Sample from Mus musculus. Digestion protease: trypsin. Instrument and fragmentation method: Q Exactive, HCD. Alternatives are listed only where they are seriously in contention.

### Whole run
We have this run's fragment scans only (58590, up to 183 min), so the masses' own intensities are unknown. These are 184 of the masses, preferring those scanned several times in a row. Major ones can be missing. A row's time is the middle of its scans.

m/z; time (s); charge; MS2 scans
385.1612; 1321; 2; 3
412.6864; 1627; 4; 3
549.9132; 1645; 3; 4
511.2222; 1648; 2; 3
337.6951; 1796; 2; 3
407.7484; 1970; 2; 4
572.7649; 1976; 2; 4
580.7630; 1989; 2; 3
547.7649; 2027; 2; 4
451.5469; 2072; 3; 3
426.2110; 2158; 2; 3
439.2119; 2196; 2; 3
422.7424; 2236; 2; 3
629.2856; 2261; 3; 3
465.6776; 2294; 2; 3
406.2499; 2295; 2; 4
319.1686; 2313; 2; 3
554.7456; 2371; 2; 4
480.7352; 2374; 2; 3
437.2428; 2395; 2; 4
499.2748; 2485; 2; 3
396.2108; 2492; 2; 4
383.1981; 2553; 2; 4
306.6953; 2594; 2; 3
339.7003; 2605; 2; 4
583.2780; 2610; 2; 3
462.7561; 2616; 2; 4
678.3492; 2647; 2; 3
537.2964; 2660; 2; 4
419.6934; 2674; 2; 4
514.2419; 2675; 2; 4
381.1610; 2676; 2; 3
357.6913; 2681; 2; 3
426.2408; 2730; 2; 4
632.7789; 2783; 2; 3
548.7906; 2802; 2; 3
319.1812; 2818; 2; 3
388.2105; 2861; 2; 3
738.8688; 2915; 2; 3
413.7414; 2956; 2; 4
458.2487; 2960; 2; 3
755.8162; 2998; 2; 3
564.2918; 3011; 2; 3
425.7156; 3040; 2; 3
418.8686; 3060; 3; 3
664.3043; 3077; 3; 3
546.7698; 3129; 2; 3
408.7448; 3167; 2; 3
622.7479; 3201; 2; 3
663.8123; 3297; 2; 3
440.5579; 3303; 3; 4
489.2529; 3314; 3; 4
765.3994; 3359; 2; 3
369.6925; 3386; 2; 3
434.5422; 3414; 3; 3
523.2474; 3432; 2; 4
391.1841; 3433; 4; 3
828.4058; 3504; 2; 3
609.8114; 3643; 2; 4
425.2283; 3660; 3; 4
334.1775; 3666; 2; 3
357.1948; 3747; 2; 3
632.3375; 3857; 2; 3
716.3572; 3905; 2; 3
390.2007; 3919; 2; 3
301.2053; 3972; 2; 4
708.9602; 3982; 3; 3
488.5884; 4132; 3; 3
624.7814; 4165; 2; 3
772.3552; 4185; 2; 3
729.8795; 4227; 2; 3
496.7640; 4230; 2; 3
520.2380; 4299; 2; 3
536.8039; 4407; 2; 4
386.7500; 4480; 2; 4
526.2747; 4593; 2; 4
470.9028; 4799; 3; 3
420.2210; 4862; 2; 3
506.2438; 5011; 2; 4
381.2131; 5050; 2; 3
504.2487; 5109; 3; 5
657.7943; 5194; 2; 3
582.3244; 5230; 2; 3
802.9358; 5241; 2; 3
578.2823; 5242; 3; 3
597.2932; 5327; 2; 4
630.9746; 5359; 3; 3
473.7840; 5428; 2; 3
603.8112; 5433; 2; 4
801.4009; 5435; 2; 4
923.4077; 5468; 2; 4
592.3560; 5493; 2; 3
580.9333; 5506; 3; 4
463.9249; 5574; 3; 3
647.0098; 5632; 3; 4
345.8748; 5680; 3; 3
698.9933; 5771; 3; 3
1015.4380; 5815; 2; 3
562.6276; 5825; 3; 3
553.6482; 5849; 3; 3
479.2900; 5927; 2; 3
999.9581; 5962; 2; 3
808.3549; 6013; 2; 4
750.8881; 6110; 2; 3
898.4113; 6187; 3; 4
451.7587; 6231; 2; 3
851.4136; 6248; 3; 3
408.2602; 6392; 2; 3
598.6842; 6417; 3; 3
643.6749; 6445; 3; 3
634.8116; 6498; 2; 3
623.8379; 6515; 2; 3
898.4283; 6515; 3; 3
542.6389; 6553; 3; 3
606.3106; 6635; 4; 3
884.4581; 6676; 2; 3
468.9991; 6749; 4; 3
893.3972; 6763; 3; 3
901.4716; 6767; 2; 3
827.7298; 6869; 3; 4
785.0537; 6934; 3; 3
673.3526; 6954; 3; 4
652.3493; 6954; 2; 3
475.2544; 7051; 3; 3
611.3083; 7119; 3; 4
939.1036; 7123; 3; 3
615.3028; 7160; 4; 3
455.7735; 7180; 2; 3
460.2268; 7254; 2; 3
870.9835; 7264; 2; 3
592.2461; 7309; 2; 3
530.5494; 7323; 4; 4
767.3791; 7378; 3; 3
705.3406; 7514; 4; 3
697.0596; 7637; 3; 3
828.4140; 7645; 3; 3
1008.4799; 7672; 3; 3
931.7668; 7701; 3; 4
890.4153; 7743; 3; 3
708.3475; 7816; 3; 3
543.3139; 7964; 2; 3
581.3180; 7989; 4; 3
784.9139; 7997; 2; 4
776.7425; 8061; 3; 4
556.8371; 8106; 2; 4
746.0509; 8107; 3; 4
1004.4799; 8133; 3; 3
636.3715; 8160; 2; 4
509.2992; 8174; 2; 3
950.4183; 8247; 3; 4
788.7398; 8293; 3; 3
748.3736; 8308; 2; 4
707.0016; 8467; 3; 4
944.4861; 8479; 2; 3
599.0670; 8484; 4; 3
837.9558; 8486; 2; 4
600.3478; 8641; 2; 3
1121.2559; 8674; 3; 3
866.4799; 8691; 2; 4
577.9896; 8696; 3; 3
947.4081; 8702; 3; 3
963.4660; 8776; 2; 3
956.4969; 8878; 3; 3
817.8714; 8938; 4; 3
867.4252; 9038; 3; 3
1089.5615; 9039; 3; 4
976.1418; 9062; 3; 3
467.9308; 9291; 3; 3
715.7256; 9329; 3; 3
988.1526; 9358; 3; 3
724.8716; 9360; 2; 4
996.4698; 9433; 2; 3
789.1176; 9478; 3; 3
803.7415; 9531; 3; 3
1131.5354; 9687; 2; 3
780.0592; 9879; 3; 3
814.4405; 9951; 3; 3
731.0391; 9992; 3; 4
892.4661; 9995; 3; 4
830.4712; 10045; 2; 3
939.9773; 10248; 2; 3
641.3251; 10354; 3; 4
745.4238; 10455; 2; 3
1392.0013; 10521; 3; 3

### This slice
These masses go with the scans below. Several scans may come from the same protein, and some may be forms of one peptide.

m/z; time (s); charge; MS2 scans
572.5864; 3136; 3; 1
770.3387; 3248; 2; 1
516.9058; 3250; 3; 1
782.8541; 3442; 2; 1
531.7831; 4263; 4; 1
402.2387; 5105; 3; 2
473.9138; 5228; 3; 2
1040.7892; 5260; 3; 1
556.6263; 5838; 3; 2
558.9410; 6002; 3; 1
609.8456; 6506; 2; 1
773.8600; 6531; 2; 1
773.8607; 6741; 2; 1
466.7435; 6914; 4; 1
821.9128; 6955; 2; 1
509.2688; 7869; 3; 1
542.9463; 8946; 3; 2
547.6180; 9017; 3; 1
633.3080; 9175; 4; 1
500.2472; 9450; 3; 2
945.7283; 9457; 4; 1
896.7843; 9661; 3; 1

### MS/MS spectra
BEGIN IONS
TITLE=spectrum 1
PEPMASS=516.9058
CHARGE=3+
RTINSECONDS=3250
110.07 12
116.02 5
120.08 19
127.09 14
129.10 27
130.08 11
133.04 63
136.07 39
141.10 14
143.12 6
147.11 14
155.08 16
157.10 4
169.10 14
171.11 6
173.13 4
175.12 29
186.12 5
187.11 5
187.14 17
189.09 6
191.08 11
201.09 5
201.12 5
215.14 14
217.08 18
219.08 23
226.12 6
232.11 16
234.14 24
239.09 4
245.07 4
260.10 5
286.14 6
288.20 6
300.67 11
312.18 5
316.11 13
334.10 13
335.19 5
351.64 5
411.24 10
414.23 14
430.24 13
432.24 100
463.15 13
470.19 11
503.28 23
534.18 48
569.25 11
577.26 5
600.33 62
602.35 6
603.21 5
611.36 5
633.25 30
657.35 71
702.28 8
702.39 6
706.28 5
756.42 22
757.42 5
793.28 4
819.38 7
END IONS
Matched peaks: y1 = 147.11 | y2 = 234.14 | y3 = 335.19 | y4 = 432.24 | y5 = 503.28 | y6 = 600.33 | y6++ = 300.67 | y7 = 657.35 | y8 = 756.42 | b2 = 219.08 | b3 = 334.10 | b4 = 463.15 | b5 = 534.18 | b6 = 633.25 | b7 = 793.28 | y1-H2O = 129.10 | y1-NH3 = 130.08 | y4-H2O = 414.23 | b2-CH4SO = 155.08 | b5-CH4SO = 470.19 | b6-CH4SO = 569.25 | a2 = 191.08 | int(PA-CO) = 141.10 | int(AV-CO) = 143.12 | int(VG) = 157.10 | int(PA) = 169.10 | int(AV) = 171.11 | int(TS) = 189.09 | int(EA) = 201.09 | int(DE-CO) = 217.08 | int(GPA) = 226.12 | int(VC[Carbamidomethyl]-CO) = 232.11 | int(DE) = 245.07 | int(VC[Carbamidomethyl]) = 260.10 | int(PTS) = 286.14 | int(ADE) = 316.11 | immonium C(cam) = 133.04
Plausible peptides:
1. M[Oxidation]ADEAVC[Carbamidomethyl]VGPAPTSK 0.99
Source protein: Propionyl-CoA carboxylase alpha chain, mitochondrial (Pcca, Q91ZA3)

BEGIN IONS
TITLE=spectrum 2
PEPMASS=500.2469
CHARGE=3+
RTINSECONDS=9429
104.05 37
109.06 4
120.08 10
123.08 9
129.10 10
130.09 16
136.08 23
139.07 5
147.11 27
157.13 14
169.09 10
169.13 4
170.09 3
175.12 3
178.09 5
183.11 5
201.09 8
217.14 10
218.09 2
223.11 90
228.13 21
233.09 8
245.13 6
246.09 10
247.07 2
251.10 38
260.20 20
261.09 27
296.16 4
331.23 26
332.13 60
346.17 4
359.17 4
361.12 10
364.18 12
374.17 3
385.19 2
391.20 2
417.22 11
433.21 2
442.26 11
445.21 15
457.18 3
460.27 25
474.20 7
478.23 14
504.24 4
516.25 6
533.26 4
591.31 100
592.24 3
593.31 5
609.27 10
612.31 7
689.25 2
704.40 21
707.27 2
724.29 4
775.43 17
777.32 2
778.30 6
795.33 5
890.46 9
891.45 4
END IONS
Matched peaks: y1 = 147.11 | y2 = 260.20 | y3 = 331.23 | y4 = 460.27 | y5 = 591.31 | y5++ = 296.16 | y6 = 704.40 | y7 = 775.43 | y8 = 890.46 | b2 = 251.10 | b3 = 364.18 | b4 = 478.23 | b5 = 609.27 | b6 = 724.29 | b7 = 795.33 | y1-H2O = 129.10 | y1-NH3 = 130.09 | y4-H2O = 442.26 | b2-H2O = 233.09 | b3-H2O = 346.17 | b5-NH3 = 592.24 | b6-NH3 = 707.27 | b7-H2O = 777.32 | b7-NH3 = 778.30 | a2 = 223.11 | int(EA) = 201.09 | int(IM-CO) = 217.14 | int(NM-CO) = 218.09 | int(LN) = 228.13 | int(IM) = 245.13 | int(NM) = 246.09 | int(MD) = 247.07 | int(ME) = 261.09 | int(MEA) = 332.13 | int(LNM) = 359.17 | int(NMD) = 361.12 | int(IME) = 374.17 | int(YLN) = 391.20 | int(AIME) = 445.21 | int(LNMD) = 474.20 | immonium M = 104.05 | immonium Y = 136.08
Plausible peptides:
1. SYLNMDAIMEAIK 0.99
Source protein: Propionyl-CoA carboxylase alpha chain, mitochondrial (Pcca, Q91ZA3)

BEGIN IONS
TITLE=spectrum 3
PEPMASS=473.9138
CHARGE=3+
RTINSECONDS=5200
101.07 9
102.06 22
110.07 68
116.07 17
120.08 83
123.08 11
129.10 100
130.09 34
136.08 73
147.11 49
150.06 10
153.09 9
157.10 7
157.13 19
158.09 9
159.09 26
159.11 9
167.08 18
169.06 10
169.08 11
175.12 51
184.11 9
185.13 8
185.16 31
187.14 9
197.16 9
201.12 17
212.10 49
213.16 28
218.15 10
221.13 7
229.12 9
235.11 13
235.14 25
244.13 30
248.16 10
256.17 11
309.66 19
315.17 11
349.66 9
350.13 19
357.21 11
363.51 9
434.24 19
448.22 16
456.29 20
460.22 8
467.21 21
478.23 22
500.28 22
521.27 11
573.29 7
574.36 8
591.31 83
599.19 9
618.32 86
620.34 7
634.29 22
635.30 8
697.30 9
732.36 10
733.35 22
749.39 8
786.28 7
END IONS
Matched peaks: y1 = 147.11 | y2 = 248.16 | y3 = 434.24 | y4 = 521.27 | y5 = 618.32 | y5++ = 309.66 | y6 = 732.36 | b2 = 244.13 | b4 = 478.23 | b5 = 591.31 | y1-H2O = 129.10 | y1-NH3 = 130.09 | y2-NH3++ = 116.07 | b4-H2O = 460.22 | int(DYA) = 350.13 | immonium Y = 136.08 | immonium W = 159.09
Plausible peptides:
1. KDYALPNPSWTK 0.99
Source protein: Acyl-coenzyme A thioesterase THEM4 (Them4, Q3UUI3)

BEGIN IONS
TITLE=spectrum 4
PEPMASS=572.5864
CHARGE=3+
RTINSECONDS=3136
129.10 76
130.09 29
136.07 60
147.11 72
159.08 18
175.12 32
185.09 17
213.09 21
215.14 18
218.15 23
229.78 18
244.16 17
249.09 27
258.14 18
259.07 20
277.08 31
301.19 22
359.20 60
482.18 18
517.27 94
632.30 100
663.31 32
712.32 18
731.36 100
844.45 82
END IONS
Matched peaks: y1 = 175.12 | y3 = 359.20 | y5 = 517.27 | y6 = 632.30 | y7 = 731.36 | y8 = 844.45 | y12++ = 663.31 | b2 = 277.08 | b2-CH4SO = 213.09 | b2-H2O = 259.07 | a2 = 249.09 | int(AS) = 159.08 | int(PS) = 185.09 | int(PSC[Carbamidomethyl]H) = 482.18
Plausible peptides:
1. M[Oxidation]ENPSC[Carbamidomethyl]HLVDASPSR 0.99
Source protein: UMP-CMP kinase 2, mitochondrial (Cmpk2, Q3U5Q7)

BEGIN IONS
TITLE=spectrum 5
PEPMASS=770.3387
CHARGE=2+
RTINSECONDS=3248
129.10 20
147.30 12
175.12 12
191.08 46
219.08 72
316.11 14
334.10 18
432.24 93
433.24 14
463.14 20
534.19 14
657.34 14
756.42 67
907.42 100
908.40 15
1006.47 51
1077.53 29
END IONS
Compared with scan 1, this peptide measures about 9.03 Da lighter. Recurring here: scan 1's b2, b3, b4, b5, y4, y7 and y8.
Matched peaks: y4 = 432.24 | y7 = 657.34 | y8 = 756.42 | y9 = 907.42 | y10 = 1006.47 | y11 = 1077.53 | b2 = 219.08 | b3 = 334.10 | b4 = 463.14 | b5 = 534.19 | y1-H2O = 129.10 | a2 = 191.08 | int(ADE) = 316.11
Plausible peptides:
1. M[Oxidation]ADEAVC[Trioxidation]VGPAPTSK 0.90
Source protein: Propionyl-CoA carboxylase alpha chain, mitochondrial (Pcca, Q91ZA3)

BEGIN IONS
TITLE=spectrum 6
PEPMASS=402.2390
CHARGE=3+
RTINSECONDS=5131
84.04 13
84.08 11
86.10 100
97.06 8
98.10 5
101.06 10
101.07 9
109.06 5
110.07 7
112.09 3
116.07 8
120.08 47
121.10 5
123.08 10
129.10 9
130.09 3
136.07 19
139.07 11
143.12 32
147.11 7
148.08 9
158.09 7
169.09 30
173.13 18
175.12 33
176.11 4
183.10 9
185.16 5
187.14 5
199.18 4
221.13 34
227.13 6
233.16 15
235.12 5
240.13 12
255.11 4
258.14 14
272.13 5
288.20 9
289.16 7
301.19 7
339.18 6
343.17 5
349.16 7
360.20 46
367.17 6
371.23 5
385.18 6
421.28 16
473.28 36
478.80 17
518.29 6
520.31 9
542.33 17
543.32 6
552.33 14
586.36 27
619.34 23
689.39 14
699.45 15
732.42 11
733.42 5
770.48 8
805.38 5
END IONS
Matched peaks: y1 = 175.12 | y2 = 289.16 | y3 = 360.20 | y4 = 473.28 | y5 = 586.36 | y6 = 699.45 | y7++ = 421.28 | y8++ = 478.80 | y9++ = 552.33 | b5 = 619.34 | b6 = 732.42 | y1-NH3 = 158.09 | y2-NH3 = 272.13 | y3-NH3 = 343.17 | y9-H2O++ = 543.32 | a2 = 221.13 | int(DK[Methyl]) = 258.14 | int(DK[Methyl]I) = 371.23 | int(FDK[Methyl]I) = 518.29 | immonium L/I = 86.10 | immonium R-NH3 = 112.09 | immonium F = 120.08
Plausible peptides:
1. TFDK[Methyl]ILIANR 0.90
Source protein: Propionyl-CoA carboxylase alpha chain, mitochondrial (Pcca, Q91ZA3)

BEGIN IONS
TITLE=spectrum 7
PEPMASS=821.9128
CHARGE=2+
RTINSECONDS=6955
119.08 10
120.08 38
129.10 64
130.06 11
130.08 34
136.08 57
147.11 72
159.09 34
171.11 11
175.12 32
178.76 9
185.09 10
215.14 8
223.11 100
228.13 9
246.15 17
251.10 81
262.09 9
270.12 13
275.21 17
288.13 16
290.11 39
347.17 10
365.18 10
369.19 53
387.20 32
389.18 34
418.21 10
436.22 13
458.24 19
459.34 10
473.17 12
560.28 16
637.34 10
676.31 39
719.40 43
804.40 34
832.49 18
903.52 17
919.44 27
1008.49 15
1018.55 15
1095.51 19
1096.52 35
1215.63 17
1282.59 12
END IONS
Matched peaks: y1 = 147.11 | y2 = 275.21 | y4 = 459.34 | y6 = 719.40 | y7 = 832.49 | y8 = 903.52 | y9 = 1018.55 | b2 = 251.10 | y1-H2O = 129.10 | y1-NH3 = 130.08 | y11-CH4SO = 1215.63 | a2 = 223.11 | immonium Y = 136.08
Plausible peptides:
1. SYLNM[Oxidation]DAIMEAIKK 0.99
Source protein: Propionyl-CoA carboxylase alpha chain, mitochondrial (Pcca, Q91ZA3)

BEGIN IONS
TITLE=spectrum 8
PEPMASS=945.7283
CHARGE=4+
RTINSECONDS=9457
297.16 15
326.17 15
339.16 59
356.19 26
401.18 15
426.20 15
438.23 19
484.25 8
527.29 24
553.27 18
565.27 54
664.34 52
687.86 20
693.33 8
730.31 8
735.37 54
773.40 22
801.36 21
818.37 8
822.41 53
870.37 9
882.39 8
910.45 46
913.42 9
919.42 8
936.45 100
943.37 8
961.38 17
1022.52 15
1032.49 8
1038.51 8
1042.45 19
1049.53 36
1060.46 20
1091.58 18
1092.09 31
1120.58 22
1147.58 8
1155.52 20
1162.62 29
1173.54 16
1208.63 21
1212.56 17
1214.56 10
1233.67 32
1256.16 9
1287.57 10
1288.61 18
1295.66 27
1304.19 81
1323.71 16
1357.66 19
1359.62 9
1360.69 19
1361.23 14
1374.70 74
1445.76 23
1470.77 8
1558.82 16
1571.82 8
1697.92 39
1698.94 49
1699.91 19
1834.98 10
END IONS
Matched peaks: y4 = 565.27 | y5 = 664.34 | y6 = 735.37 | y7 = 822.41 | y8 = 936.45 | y9 = 1049.53 | y10 = 1162.62 | y12 = 1374.70 | y12++ = 687.86 | y15 = 1697.92 | y16 = 1834.98 | y19++ = 1091.58 | y23++ = 1304.19 | b3 = 356.19 | b6 = 730.31 | b7 = 801.36 | b8 = 961.38 | b9 = 1060.46 | b10 = 1173.54 | y3-NH3 = 401.18 | y8-NH3 = 919.42 | y9-NH3 = 1032.49 | y12-NH3 = 1357.66 | y13-NH3 = 1470.77 | y20-NH3++ = 1147.58 | y23-NH3++ = 1295.66 | b3-NH3 = 339.16 | b4-NH3 = 438.23 | b5-NH3 = 553.27 | b8-H2O = 943.37 | b9-H2O = 1042.45 | b10-H2O = 1155.52 | int(PAQ) = 297.16 | int(LPD) = 326.17 | int(PAQE) = 426.20 | y15 M+1 = 1698.94
Plausible peptides:
1. QVQVDC[Carbamidomethyl]AC[Carbamidomethyl]VLPAQEPHLHPLLPDLLNSAVFQDR 0.99
Source protein: UMP-CMP kinase 2, mitochondrial (Cmpk2, Q3U5Q7)

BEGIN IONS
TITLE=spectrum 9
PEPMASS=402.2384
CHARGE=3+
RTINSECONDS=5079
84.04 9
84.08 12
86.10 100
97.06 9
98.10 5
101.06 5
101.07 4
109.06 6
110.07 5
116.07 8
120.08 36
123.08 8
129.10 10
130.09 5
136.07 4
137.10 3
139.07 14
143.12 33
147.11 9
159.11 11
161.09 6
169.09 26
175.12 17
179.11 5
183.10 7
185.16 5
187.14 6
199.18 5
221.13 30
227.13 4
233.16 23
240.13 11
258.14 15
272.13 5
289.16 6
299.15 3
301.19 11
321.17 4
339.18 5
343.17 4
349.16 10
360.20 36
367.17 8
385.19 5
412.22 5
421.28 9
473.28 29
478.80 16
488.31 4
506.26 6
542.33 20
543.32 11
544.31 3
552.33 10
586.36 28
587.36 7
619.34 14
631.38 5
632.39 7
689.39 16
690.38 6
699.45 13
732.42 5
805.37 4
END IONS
Same precursor as scan 6. The peaks in common include scan 6's y2, y3, y4, y5, y6, y7++, y8++ and y9++.
Matched peaks: y1 = 175.12 | y2 = 289.16 | y3 = 360.20 | y4 = 473.28 | y5 = 586.36 | y6 = 699.45 | y7++ = 421.28 | y8++ = 478.80 | y9++ = 552.33 | b4 = 506.26 | b5 = 619.34 | b6 = 732.42 | y2-NH3 = 272.13 | y3-NH3 = 343.17 | a2 = 221.13 | int(DK[Methyl]) = 258.14 | immonium L/I = 86.10 | immonium F = 120.08
Plausible peptides:
1. TFDK[Methyl]ILIANR 0.85
Source protein: Propionyl-CoA carboxylase alpha chain, mitochondrial (Pcca, Q91ZA3)

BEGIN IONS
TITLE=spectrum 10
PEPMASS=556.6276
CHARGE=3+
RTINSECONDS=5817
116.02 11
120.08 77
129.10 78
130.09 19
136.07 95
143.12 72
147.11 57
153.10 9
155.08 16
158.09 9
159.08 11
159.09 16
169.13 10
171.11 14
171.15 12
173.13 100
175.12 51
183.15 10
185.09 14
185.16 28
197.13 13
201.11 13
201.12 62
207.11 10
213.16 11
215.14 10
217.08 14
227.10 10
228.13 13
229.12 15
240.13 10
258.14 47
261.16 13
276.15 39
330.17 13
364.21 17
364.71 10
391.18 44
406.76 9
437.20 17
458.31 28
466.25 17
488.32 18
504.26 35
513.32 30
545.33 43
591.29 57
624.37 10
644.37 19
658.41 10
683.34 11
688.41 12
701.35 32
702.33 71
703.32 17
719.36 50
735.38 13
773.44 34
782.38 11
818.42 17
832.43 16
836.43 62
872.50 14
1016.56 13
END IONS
Matched peaks: y1 = 147.11 | y2 = 276.15 | y3 = 391.18 | y4 = 504.26 | y5 = 591.29 | y6 = 719.36 | y7 = 832.43 | b4 = 488.32 | b6 = 735.38 | b7 = 836.43 | y1-H2O = 129.10 | y1-NH3 = 130.09 | y2-H2O = 258.14 | y6-H2O = 701.35 | y6-NH3 = 702.33 | b7-H2O = 818.42 | b8-H2O++ = 466.25 | immonium F = 120.08
Plausible peptides:
1. KLFVSC[Carbamidomethyl]TIQSIDEK 0.99
Source protein: Acyl-coenzyme A thioesterase THEM4 (Them4, Q3UUI3)

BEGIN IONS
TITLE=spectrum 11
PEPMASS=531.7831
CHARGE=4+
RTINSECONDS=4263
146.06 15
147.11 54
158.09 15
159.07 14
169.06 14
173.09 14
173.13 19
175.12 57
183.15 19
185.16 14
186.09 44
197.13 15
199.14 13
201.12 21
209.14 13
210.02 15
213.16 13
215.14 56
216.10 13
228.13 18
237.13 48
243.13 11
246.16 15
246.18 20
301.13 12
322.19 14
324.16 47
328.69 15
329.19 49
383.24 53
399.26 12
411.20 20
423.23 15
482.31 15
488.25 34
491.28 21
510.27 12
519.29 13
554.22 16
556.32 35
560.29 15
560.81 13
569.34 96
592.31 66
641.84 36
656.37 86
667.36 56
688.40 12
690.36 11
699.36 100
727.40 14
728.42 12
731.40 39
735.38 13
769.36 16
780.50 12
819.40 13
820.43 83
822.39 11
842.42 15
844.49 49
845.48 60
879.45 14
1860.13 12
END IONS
Matched peaks: y1 = 147.11 | y2 = 246.18 | y3 = 383.24 | y4 = 482.31 | y5 = 569.34 | y6 = 656.37 | y6++ = 328.69 | y7 = 727.40 | y8 = 842.42 | b7 = 731.40 | b8 = 844.49 | b9++ = 491.28 | b11++ = 592.31 | b12++ = 641.84 | b13++ = 699.36 | b8-CH4SO = 780.50 | b13-H2O++ = 690.36 | int(AIH) = 322.19 | int(SVH) = 324.16 | int(SSVH) = 411.20 | int(SVHV) = 423.23
Plausible peptides:
1. M[Oxidation]GIK[Methyl]TVAIHSDVDASSVHVK 0.80
Source protein: Propionyl-CoA carboxylase alpha chain, mitochondrial (Pcca, Q91ZA3), if the peptide is right

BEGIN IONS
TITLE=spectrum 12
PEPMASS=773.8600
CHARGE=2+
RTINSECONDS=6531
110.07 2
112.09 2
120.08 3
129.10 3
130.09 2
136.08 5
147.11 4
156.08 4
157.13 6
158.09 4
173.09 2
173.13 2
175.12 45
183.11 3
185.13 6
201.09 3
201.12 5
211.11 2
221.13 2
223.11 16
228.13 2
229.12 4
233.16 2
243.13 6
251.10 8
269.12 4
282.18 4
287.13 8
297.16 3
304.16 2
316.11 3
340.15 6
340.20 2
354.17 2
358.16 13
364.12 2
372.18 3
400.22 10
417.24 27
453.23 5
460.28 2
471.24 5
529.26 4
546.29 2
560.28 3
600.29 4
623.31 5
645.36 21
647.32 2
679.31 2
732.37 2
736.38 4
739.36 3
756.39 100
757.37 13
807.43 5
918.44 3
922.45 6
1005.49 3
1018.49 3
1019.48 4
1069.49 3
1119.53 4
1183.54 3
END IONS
Matched peaks: y1 = 147.11 | y4 = 460.28 | y5 = 623.31 | y6 = 736.38 | y7 = 807.43 | y8 = 922.45 | y9 = 1069.49 | y10 = 1183.54 | b2 = 251.10 | y1-H2O = 129.10 | y1-NH3 = 130.09 | y9-CH4SO = 1005.49 | y10-CH4SO = 1119.53 | a2 = 223.11 | immonium Y = 136.08
Plausible peptides:
1. SYLNM[Oxidation]DAIM[Dioxidation]EAIK 0.40
Source protein: Propionyl-CoA carboxylase alpha chain, mitochondrial (Pcca, Q91ZA3), if the peptide is right

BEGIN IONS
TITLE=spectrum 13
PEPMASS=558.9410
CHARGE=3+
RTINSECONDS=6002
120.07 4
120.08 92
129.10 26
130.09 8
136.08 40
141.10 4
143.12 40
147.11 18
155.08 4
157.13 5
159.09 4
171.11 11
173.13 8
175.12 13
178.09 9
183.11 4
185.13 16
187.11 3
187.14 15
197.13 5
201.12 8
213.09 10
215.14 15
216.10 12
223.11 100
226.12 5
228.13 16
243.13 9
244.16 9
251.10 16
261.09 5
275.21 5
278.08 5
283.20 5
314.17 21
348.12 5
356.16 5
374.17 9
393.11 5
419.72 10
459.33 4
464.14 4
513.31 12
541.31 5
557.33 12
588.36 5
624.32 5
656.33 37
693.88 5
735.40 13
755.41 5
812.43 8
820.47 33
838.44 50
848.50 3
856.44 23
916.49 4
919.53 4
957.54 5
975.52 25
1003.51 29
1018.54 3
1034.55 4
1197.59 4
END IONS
Relative to scan 7, this peptide measures about 31.99 Da heavier. Recurring here: that scan's b2, y1, y2 and y4.
Matched peaks: y1 = 147.11 | y2 = 275.21 | y4 = 459.33 | y5 = 588.36 | y6 = 735.40 | y7 = 848.50 | y8 = 919.53 | y9 = 1034.55 | y10 = 1197.59 | y11++ = 656.33 | b2 = 251.10 | y1-H2O = 129.10 | y1-NH3 = 130.09 | y11-CH4SO++ = 624.32 | a2 = 223.11 | int(EAI) = 314.17 | int(M[Oxidation]EA) = 348.12 | int(NM[Dioxidation]D) = 393.11 | int(NM[Dioxidation]DA) = 464.14 | immonium Y = 136.08
Plausible peptides:
1. SYLNM[Dioxidation]DAIM[Oxidation]EAIKK 0.90
Source protein: Propionyl-CoA carboxylase alpha chain, mitochondrial (Pcca, Q91ZA3)

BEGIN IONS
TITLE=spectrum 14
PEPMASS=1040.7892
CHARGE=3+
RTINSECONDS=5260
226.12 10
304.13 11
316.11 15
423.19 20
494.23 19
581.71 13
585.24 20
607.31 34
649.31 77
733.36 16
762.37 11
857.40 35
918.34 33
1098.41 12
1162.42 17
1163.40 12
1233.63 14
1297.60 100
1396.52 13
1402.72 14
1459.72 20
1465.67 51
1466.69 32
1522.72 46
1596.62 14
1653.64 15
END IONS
Matched peaks: none made
Plausible peptides: no reliable match

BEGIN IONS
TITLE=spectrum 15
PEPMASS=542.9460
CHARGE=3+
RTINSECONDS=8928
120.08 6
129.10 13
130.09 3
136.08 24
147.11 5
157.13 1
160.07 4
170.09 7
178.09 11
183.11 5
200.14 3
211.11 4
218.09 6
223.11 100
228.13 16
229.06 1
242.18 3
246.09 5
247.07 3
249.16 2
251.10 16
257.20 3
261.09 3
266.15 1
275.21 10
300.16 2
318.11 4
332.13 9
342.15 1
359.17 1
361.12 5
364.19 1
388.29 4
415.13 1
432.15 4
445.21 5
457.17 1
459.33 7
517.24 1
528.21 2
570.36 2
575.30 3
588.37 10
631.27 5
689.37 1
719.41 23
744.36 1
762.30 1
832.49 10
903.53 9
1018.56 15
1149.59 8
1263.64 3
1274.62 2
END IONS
Relative to scan 7, this peptide measures about 15.99 Da lighter. The peaks in common include that scan's b2, y1, y2, y4, y6, y7, y8 and y9.
Matched peaks: y1 = 147.11 | y2 = 275.21 | y3 = 388.29 | y4 = 459.33 | y5 = 588.37 | y6 = 719.41 | y7 = 832.49 | y8 = 903.53 | y9 = 1018.56 | y10 = 1149.59 | y10++ = 575.30 | y11 = 1263.64 | b2 = 251.10 | b3 = 364.19 | y1-H2O = 129.10 | y1-NH3 = 130.09 | y2-H2O = 257.20 | y5-H2O = 570.36 | a2 = 223.11 | int(LN-CO) = 200.14 | int(NM-CO) = 218.09 | int(LN) = 228.13 | int(IK) = 242.18 | int(NM) = 246.09 | int(MD) = 247.07 | int(ME) = 261.09 | int(DAI) = 300.16 | int(MDA) = 318.11 | int(MEA) = 332.13 | int(LNM) = 359.17 | int(NMD) = 361.12 | int(NMDA) = 432.15 | int(AIME) = 445.21 | immonium Y = 136.08
Plausible peptides:
1. SYLNMDAIMEAIKK 0.99
Source protein: Propionyl-CoA carboxylase alpha chain, mitochondrial (Pcca, Q91ZA3)

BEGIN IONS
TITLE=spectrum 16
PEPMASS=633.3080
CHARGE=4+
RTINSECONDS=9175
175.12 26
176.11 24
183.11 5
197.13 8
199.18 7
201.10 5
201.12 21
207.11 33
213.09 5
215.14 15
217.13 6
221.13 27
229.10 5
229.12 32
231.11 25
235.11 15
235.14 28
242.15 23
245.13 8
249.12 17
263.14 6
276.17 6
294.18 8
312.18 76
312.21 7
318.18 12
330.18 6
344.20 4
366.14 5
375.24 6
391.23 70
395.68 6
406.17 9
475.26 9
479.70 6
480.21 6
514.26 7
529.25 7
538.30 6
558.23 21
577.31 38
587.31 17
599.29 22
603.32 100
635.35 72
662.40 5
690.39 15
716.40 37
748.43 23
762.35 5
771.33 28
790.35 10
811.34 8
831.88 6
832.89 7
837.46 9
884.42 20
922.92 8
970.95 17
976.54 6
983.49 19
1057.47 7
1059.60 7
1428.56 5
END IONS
Matched peaks: y1 = 175.12 | y2 = 312.18 | y5 = 599.29 | y7 = 771.33 | y8 = 884.42 | y9 = 983.49 | y17++ = 970.95 | b2 = 249.12 | b2-H2O = 231.11 | b3-H2O = 330.18 | a2 = 221.13
Plausible peptides:
1. FTVELPDC[Carbamidomethyl]SLTHFVLGDATDHR 0.90
Source protein: UMP-CMP kinase 2, mitochondrial (Cmpk2, Q3U5Q7)

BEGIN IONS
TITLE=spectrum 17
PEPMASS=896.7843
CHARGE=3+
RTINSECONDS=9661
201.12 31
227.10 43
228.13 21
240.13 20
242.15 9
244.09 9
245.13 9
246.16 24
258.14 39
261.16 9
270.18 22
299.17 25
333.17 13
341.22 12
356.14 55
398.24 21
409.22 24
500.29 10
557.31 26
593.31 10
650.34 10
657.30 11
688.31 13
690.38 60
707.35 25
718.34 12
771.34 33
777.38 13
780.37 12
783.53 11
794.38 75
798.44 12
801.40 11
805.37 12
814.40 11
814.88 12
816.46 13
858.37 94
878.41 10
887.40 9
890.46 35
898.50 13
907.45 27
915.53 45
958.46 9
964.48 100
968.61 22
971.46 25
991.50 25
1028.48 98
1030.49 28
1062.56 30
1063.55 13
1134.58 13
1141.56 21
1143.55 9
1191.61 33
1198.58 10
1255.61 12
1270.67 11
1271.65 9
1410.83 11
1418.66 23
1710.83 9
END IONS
Matched peaks: y2 = 246.16 | y3 = 409.22 | y5 = 657.30 | y6 = 771.34 | y7 = 858.37 | y8 = 971.46 | y9 = 1028.48 | y10 = 1141.56 | y11 = 1198.58 | y12 = 1255.61 | y13 = 1418.66 | y16++ = 887.40 | b2 = 201.12 | b3 = 258.14 | b8 = 816.46 | b9 = 915.53 | b12 = 1270.67 | y5-CH4SO = 593.31 | y6-CH4SO = 707.35 | y7-CH4SO = 794.38 | y9-CH4SO = 964.48 | y11-CH4SO = 1134.58 | y12-CH4SO = 1191.61 | y16-H2O++ = 878.41 | b3-H2O = 240.13 | b5-H2O = 500.29 | b6-H2O = 557.31 | b8-H2O = 798.44 | b9-NH3 = 898.50 | int(PE) = 227.10 | int(QV) = 228.13 | int(IQ) = 242.15 | int(LF) = 261.16 | int(GIQ) = 299.17 | int(IQV) = 341.22 | int(PEE) = 356.14 | int(GIQV) = 398.24
Plausible peptides:
1. SLGLFGIQVPEEYGGLGLSNTM[Oxidation]YAR 0.99
Source protein: Complex I assembly factor ACAD9, mitochondrial (Acad9, Q8JZN5)

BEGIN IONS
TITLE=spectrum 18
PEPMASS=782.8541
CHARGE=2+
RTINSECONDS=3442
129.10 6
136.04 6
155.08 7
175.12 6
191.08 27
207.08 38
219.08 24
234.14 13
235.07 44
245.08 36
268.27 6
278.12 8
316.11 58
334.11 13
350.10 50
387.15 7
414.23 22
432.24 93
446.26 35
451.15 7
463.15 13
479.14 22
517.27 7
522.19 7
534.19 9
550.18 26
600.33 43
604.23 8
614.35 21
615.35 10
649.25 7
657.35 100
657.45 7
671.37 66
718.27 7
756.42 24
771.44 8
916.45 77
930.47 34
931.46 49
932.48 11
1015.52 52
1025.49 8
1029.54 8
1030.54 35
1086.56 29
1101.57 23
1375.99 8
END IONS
Against scan 1, this peptide measures about 16.00 Da heavier. The peaks in common include scan 1's y2, y4, y6, y7 and y8. Shifted by that mass: scan 1's b2 to 235.07, b3 to 350.10, b4 to 479.14, b5 to 550.18, b6 to 649.25.
Matched peaks: y2 = 234.14 | y4 = 432.24 | y6 = 600.33 | y7 = 657.35 | y8 = 756.42 | y9 = 916.45 | y10 = 1015.52 | y11 = 1086.56 | b2 = 235.07 | b3 = 350.10 | b4 = 479.14 | b5 = 550.18 | b6 = 649.25 | y1-H2O = 129.10 | y4-H2O = 414.23 | a1 = 136.04 | a2 = 207.08 | a4 = 451.15 | int(GP) = 155.08 | int(DE) = 245.08 | int(ADE) = 316.11 | int(ADEA) = 387.15
Plausible peptides:
1. M[Dioxidation]ADEAVC[Carbamidomethyl]VGPAPTSK 0.90
Source protein: Propionyl-CoA carboxylase alpha chain, mitochondrial (Pcca, Q91ZA3)

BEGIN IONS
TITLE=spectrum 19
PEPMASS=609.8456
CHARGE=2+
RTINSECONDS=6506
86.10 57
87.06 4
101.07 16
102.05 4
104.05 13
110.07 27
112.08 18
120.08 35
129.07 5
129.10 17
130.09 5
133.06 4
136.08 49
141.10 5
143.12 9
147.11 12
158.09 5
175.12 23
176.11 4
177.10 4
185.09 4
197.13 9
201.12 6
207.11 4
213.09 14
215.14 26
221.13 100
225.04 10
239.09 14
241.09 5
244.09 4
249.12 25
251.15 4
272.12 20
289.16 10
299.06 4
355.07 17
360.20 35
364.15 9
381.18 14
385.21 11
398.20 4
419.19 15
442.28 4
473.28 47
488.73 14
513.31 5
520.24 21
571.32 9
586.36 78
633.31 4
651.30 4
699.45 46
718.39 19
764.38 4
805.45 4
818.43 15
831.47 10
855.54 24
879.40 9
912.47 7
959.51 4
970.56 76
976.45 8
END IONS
Against scan 6, this peptide measures about 13.98 Da heavier. Shared peaks include scan 6's y1, y2, y3, y4, y5 and y6. Moved by the same mass: scan 6's b5 to 633.31.
Matched peaks: y1 = 175.12 | y2 = 289.16 | y3 = 360.20 | y4 = 473.28 | y5 = 586.36 | y6 = 699.45 | y7 = 855.54 | y8 = 970.56 | b2 = 249.12 | b3 = 364.15 | b4 = 520.24 | b5 = 633.31 | y1-NH3 = 158.09 | a2 = 221.13 | int(DK[Formyl]) = 272.12 | int(DK[Formyl]I) = 385.21 | int(FDK[Formyl]) = 419.19 | immonium L/I = 86.10 | immonium N = 87.06 | immonium F = 120.08
Plausible peptides:
1. TFDK[Formyl]ILIANR 0.90
Source protein: Propionyl-CoA carboxylase alpha chain, mitochondrial (Pcca, Q91ZA3)

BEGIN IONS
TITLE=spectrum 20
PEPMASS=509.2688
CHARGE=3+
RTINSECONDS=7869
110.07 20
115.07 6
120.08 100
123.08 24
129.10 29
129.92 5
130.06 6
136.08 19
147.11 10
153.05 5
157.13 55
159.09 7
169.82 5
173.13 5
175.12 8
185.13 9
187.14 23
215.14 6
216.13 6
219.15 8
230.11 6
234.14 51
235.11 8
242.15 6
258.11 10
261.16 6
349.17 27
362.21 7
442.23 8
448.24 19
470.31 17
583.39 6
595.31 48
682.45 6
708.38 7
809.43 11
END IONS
Matched peaks: y1 = 147.11 | y2 = 234.14 | y3 = 349.17 | y4 = 448.24 | y5 = 595.31 | y6 = 708.38 | y7 = 809.43 | b2 = 185.13 | b4 = 442.23 | y1-H2O = 129.10 | y2-H2O = 216.13 | a2 = 157.13 | int(TL-CO) = 187.14 | int(TL) = 215.14 | int(QT) = 230.11 | int(IQ) = 242.15 | int(QE) = 258.11 | int(LF) = 261.16 | int(TLF) = 362.21 | immonium F = 120.08
Plausible peptides:
1. AIQEFQTLFVDSK 0.99
Source protein: Acyl-coenzyme A thioesterase THEM4 (Them4, Q3UUI3)

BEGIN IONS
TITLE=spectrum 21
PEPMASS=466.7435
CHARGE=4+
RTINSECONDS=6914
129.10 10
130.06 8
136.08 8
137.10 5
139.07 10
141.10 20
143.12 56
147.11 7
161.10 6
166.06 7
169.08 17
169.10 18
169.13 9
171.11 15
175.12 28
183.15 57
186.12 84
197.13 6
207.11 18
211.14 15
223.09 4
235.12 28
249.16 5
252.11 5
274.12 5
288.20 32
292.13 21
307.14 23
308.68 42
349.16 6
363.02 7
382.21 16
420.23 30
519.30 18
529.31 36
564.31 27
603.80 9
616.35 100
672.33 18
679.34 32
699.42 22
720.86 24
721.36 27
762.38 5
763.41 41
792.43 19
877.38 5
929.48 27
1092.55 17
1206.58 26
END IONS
Matched peaks: y1 = 175.12 | y2 = 288.20 | y4 = 564.31 | y5 = 679.34 | y6 = 792.43 | y7 = 929.48 | y8 = 1092.55 | y9 = 1206.58 | y9++ = 603.80 | y10++ = 672.33 | y11++ = 720.86 | a2 = 186.12 | int(PHN) = 349.16 | immonium Y = 136.08 | y11++ M+1 = 721.36
Plausible peptides:
1. NVPLPHNYHIDFEIR 0.99
Source protein: FAST kinase domain-containing protein 2, mitochondrial (Fastkd2, Q922E6)
Probably co-isolated: GIFPVLC[Carbamidomethyl]K (2+), giving y1 = 147.11 | b2 = 171.11 | y2 = 307.14 | y3 = 420.23 | y4 = 519.30 | y5 = 616.35 | y6 = 763.41

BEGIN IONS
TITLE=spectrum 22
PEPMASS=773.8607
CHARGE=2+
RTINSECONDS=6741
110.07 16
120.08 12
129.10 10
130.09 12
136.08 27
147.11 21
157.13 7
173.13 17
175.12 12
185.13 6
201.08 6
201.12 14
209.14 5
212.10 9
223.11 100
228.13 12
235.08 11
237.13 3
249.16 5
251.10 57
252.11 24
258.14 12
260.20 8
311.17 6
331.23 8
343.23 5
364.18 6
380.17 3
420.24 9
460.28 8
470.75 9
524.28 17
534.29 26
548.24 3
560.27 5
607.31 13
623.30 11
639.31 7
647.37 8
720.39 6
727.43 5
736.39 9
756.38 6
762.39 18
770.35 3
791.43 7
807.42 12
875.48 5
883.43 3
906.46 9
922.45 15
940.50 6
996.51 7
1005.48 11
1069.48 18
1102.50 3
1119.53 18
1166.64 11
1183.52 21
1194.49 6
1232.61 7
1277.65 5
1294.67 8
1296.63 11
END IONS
Compared with scan 13, the neutral mass is about 128.09 Da lighter. Recurring here: scan 13's b2 and y1. Moved by the same mass: scan 13's y4 to 331.23 (y3 here), y5 to 460.28 (y4 here), y10 to 1069.48 (y9 here).
Matched peaks: y1 = 147.11 | y2 = 260.20 | y3 = 331.23 | y4 = 460.28 | y5 = 623.30 | y6 = 736.39 | y7 = 807.42 | y8 = 922.45 | y9 = 1069.48 | y10 = 1183.52 | b2 = 251.10 | b3 = 364.18 | y1-H2O = 129.10 | y1-NH3 = 130.09 | y9-CH4SO = 1005.48 | y10-CH4SO = 1119.53 | y11-CH4SO = 1232.61 | a2 = 223.11 | int(AI-CO) = 157.13 | int(AI) = 185.13 | int(EA) = 201.08 | int(LN) = 228.13 | immonium Y = 136.08
Plausible peptides:
1. SYLNM[Oxidation]DAIM[Dioxidation]EAIK 0.90
Source protein: Propionyl-CoA carboxylase alpha chain, mitochondrial (Pcca, Q91ZA3)

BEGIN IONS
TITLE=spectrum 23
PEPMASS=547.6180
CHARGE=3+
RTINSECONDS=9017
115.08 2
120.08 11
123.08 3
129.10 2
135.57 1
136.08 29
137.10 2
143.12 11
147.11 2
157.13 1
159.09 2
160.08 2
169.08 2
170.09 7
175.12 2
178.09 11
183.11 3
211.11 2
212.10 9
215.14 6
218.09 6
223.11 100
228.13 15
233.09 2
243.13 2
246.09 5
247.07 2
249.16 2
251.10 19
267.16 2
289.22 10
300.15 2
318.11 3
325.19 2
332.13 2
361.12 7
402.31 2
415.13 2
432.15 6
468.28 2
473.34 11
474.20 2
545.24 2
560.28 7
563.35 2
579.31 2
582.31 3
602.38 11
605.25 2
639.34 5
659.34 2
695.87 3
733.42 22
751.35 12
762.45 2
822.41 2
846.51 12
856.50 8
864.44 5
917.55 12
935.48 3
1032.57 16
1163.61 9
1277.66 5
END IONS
Relative to scan 15, this peptide measures about 14.02 Da heavier. Shared peaks include scan 15's b2 and y1. Moved by the same mass: scan 15's y2 to 289.22, y3 to 402.31, y4 to 473.34, y5 to 602.38, y6 to 733.42.
Matched peaks: y1 = 147.11 | y2 = 289.22 | y3 = 402.31 | y4 = 473.34 | y5 = 602.38 | y6 = 733.42 | y7 = 846.51 | y8 = 917.55 | y9 = 1032.57 | y10 = 1163.61 | y10++ = 582.31 | y11 = 1277.66 | y11++ = 639.34 | y12++ = 695.87 | b2 = 251.10 | y1-H2O = 129.10 | b2-H2O = 233.09 | a2 = 223.11 | int(NM-CO) = 218.09 | int(LN) = 228.13 | int(NM) = 246.09 | int(MD) = 247.07 | int(DAI) = 300.15 | int(MDA) = 318.11 | int(MEA) = 332.13 | int(NMD) = 361.12 | int(NMDA) = 432.15 | int(LNMD) = 474.20 | immonium Y = 136.08
Plausible peptides:
1. SYLNMDAIMEAIK[Methyl]K 0.90
Source protein: Propionyl-CoA carboxylase alpha chain, mitochondrial (Pcca, Q91ZA3)

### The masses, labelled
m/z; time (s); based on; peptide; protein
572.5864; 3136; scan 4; M[Oxidation]ENPSC[Carbamidomethyl]HLVDASPSR; Cmpk2
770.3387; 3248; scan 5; M[Oxidation]ADEAVC[Trioxidation]VGPAPTSK; Pcca
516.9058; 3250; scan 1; M[Oxidation]ADEAVC[Carbamidomethyl]VGPAPTSK; Pcca
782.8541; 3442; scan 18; M[Dioxidation]ADEAVC[Carbamidomethyl]VGPAPTSK; Pcca
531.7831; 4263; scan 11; M[Oxidation]GIK[Methyl]TVAIHSDVDASSVHVK (uncertain); Pcca, if the peptide is right
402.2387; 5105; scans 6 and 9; TFDK[Methyl]ILIANR; Pcca
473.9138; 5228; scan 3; KDYALPNPSWTK; Them4
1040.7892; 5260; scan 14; unknown; -
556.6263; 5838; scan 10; KLFVSC[Carbamidomethyl]TIQSIDEK; Them4
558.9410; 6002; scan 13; SYLNM[Dioxidation]DAIM[Oxidation]EAIKK; Pcca
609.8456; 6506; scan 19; TFDK[Formyl]ILIANR; Pcca
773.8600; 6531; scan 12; SYLNM[Oxidation]DAIM[Dioxidation]EAIK (only a guess); Pcca, if the peptide is right
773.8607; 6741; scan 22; SYLNM[Oxidation]DAIM[Dioxidation]EAIK; Pcca
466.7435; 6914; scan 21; NVPLPHNYHIDFEIR; Fastkd2
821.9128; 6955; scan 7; SYLNM[Oxidation]DAIMEAIKK; Pcca
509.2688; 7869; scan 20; AIQEFQTLFVDSK; Them4
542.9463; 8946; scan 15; SYLNMDAIMEAIKK; Pcca
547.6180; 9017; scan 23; SYLNMDAIMEAIK[Methyl]K; Pcca
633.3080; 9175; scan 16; FTVELPDC[Carbamidomethyl]SLTHFVLGDATDHR; Cmpk2
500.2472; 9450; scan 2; SYLNMDAIMEAIK; Pcca
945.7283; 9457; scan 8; QVQVDC[Carbamidomethyl]AC[Carbamidomethyl]VLPAQEPHLHPLLPDLLNSAVFQDR; Cmpk2
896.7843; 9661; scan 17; SLGLFGIQVPEEYGGLGLSNTM[Oxidation]YAR; Acad9

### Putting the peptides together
- Scans 1, 2, 5, 6, 7, 9, 13, 15, 18, 19, 22 and 23: 4 peptides of Propionyl-CoA carboxylase alpha chain, mitochondrial (Pcca, Q91ZA3). These scans cover residues 58-67 and 101-129 of its 724 residues. Scans 11 and 12 may belong here too.
- Scans 3, 10 and 20: 3 peptides of Acyl-coenzyme A thioesterase THEM4 (Them4, Q3UUI3). These scans cover residues 35-46, 77-89 and 197-210 of its 230 residues.
- Scans 4, 8 and 16: 3 peptides of UMP-CMP kinase 2, mitochondrial (Cmpk2, Q3U5Q7). These scans cover residues 37-58, 184-216 and 417-431 of its 447 residues.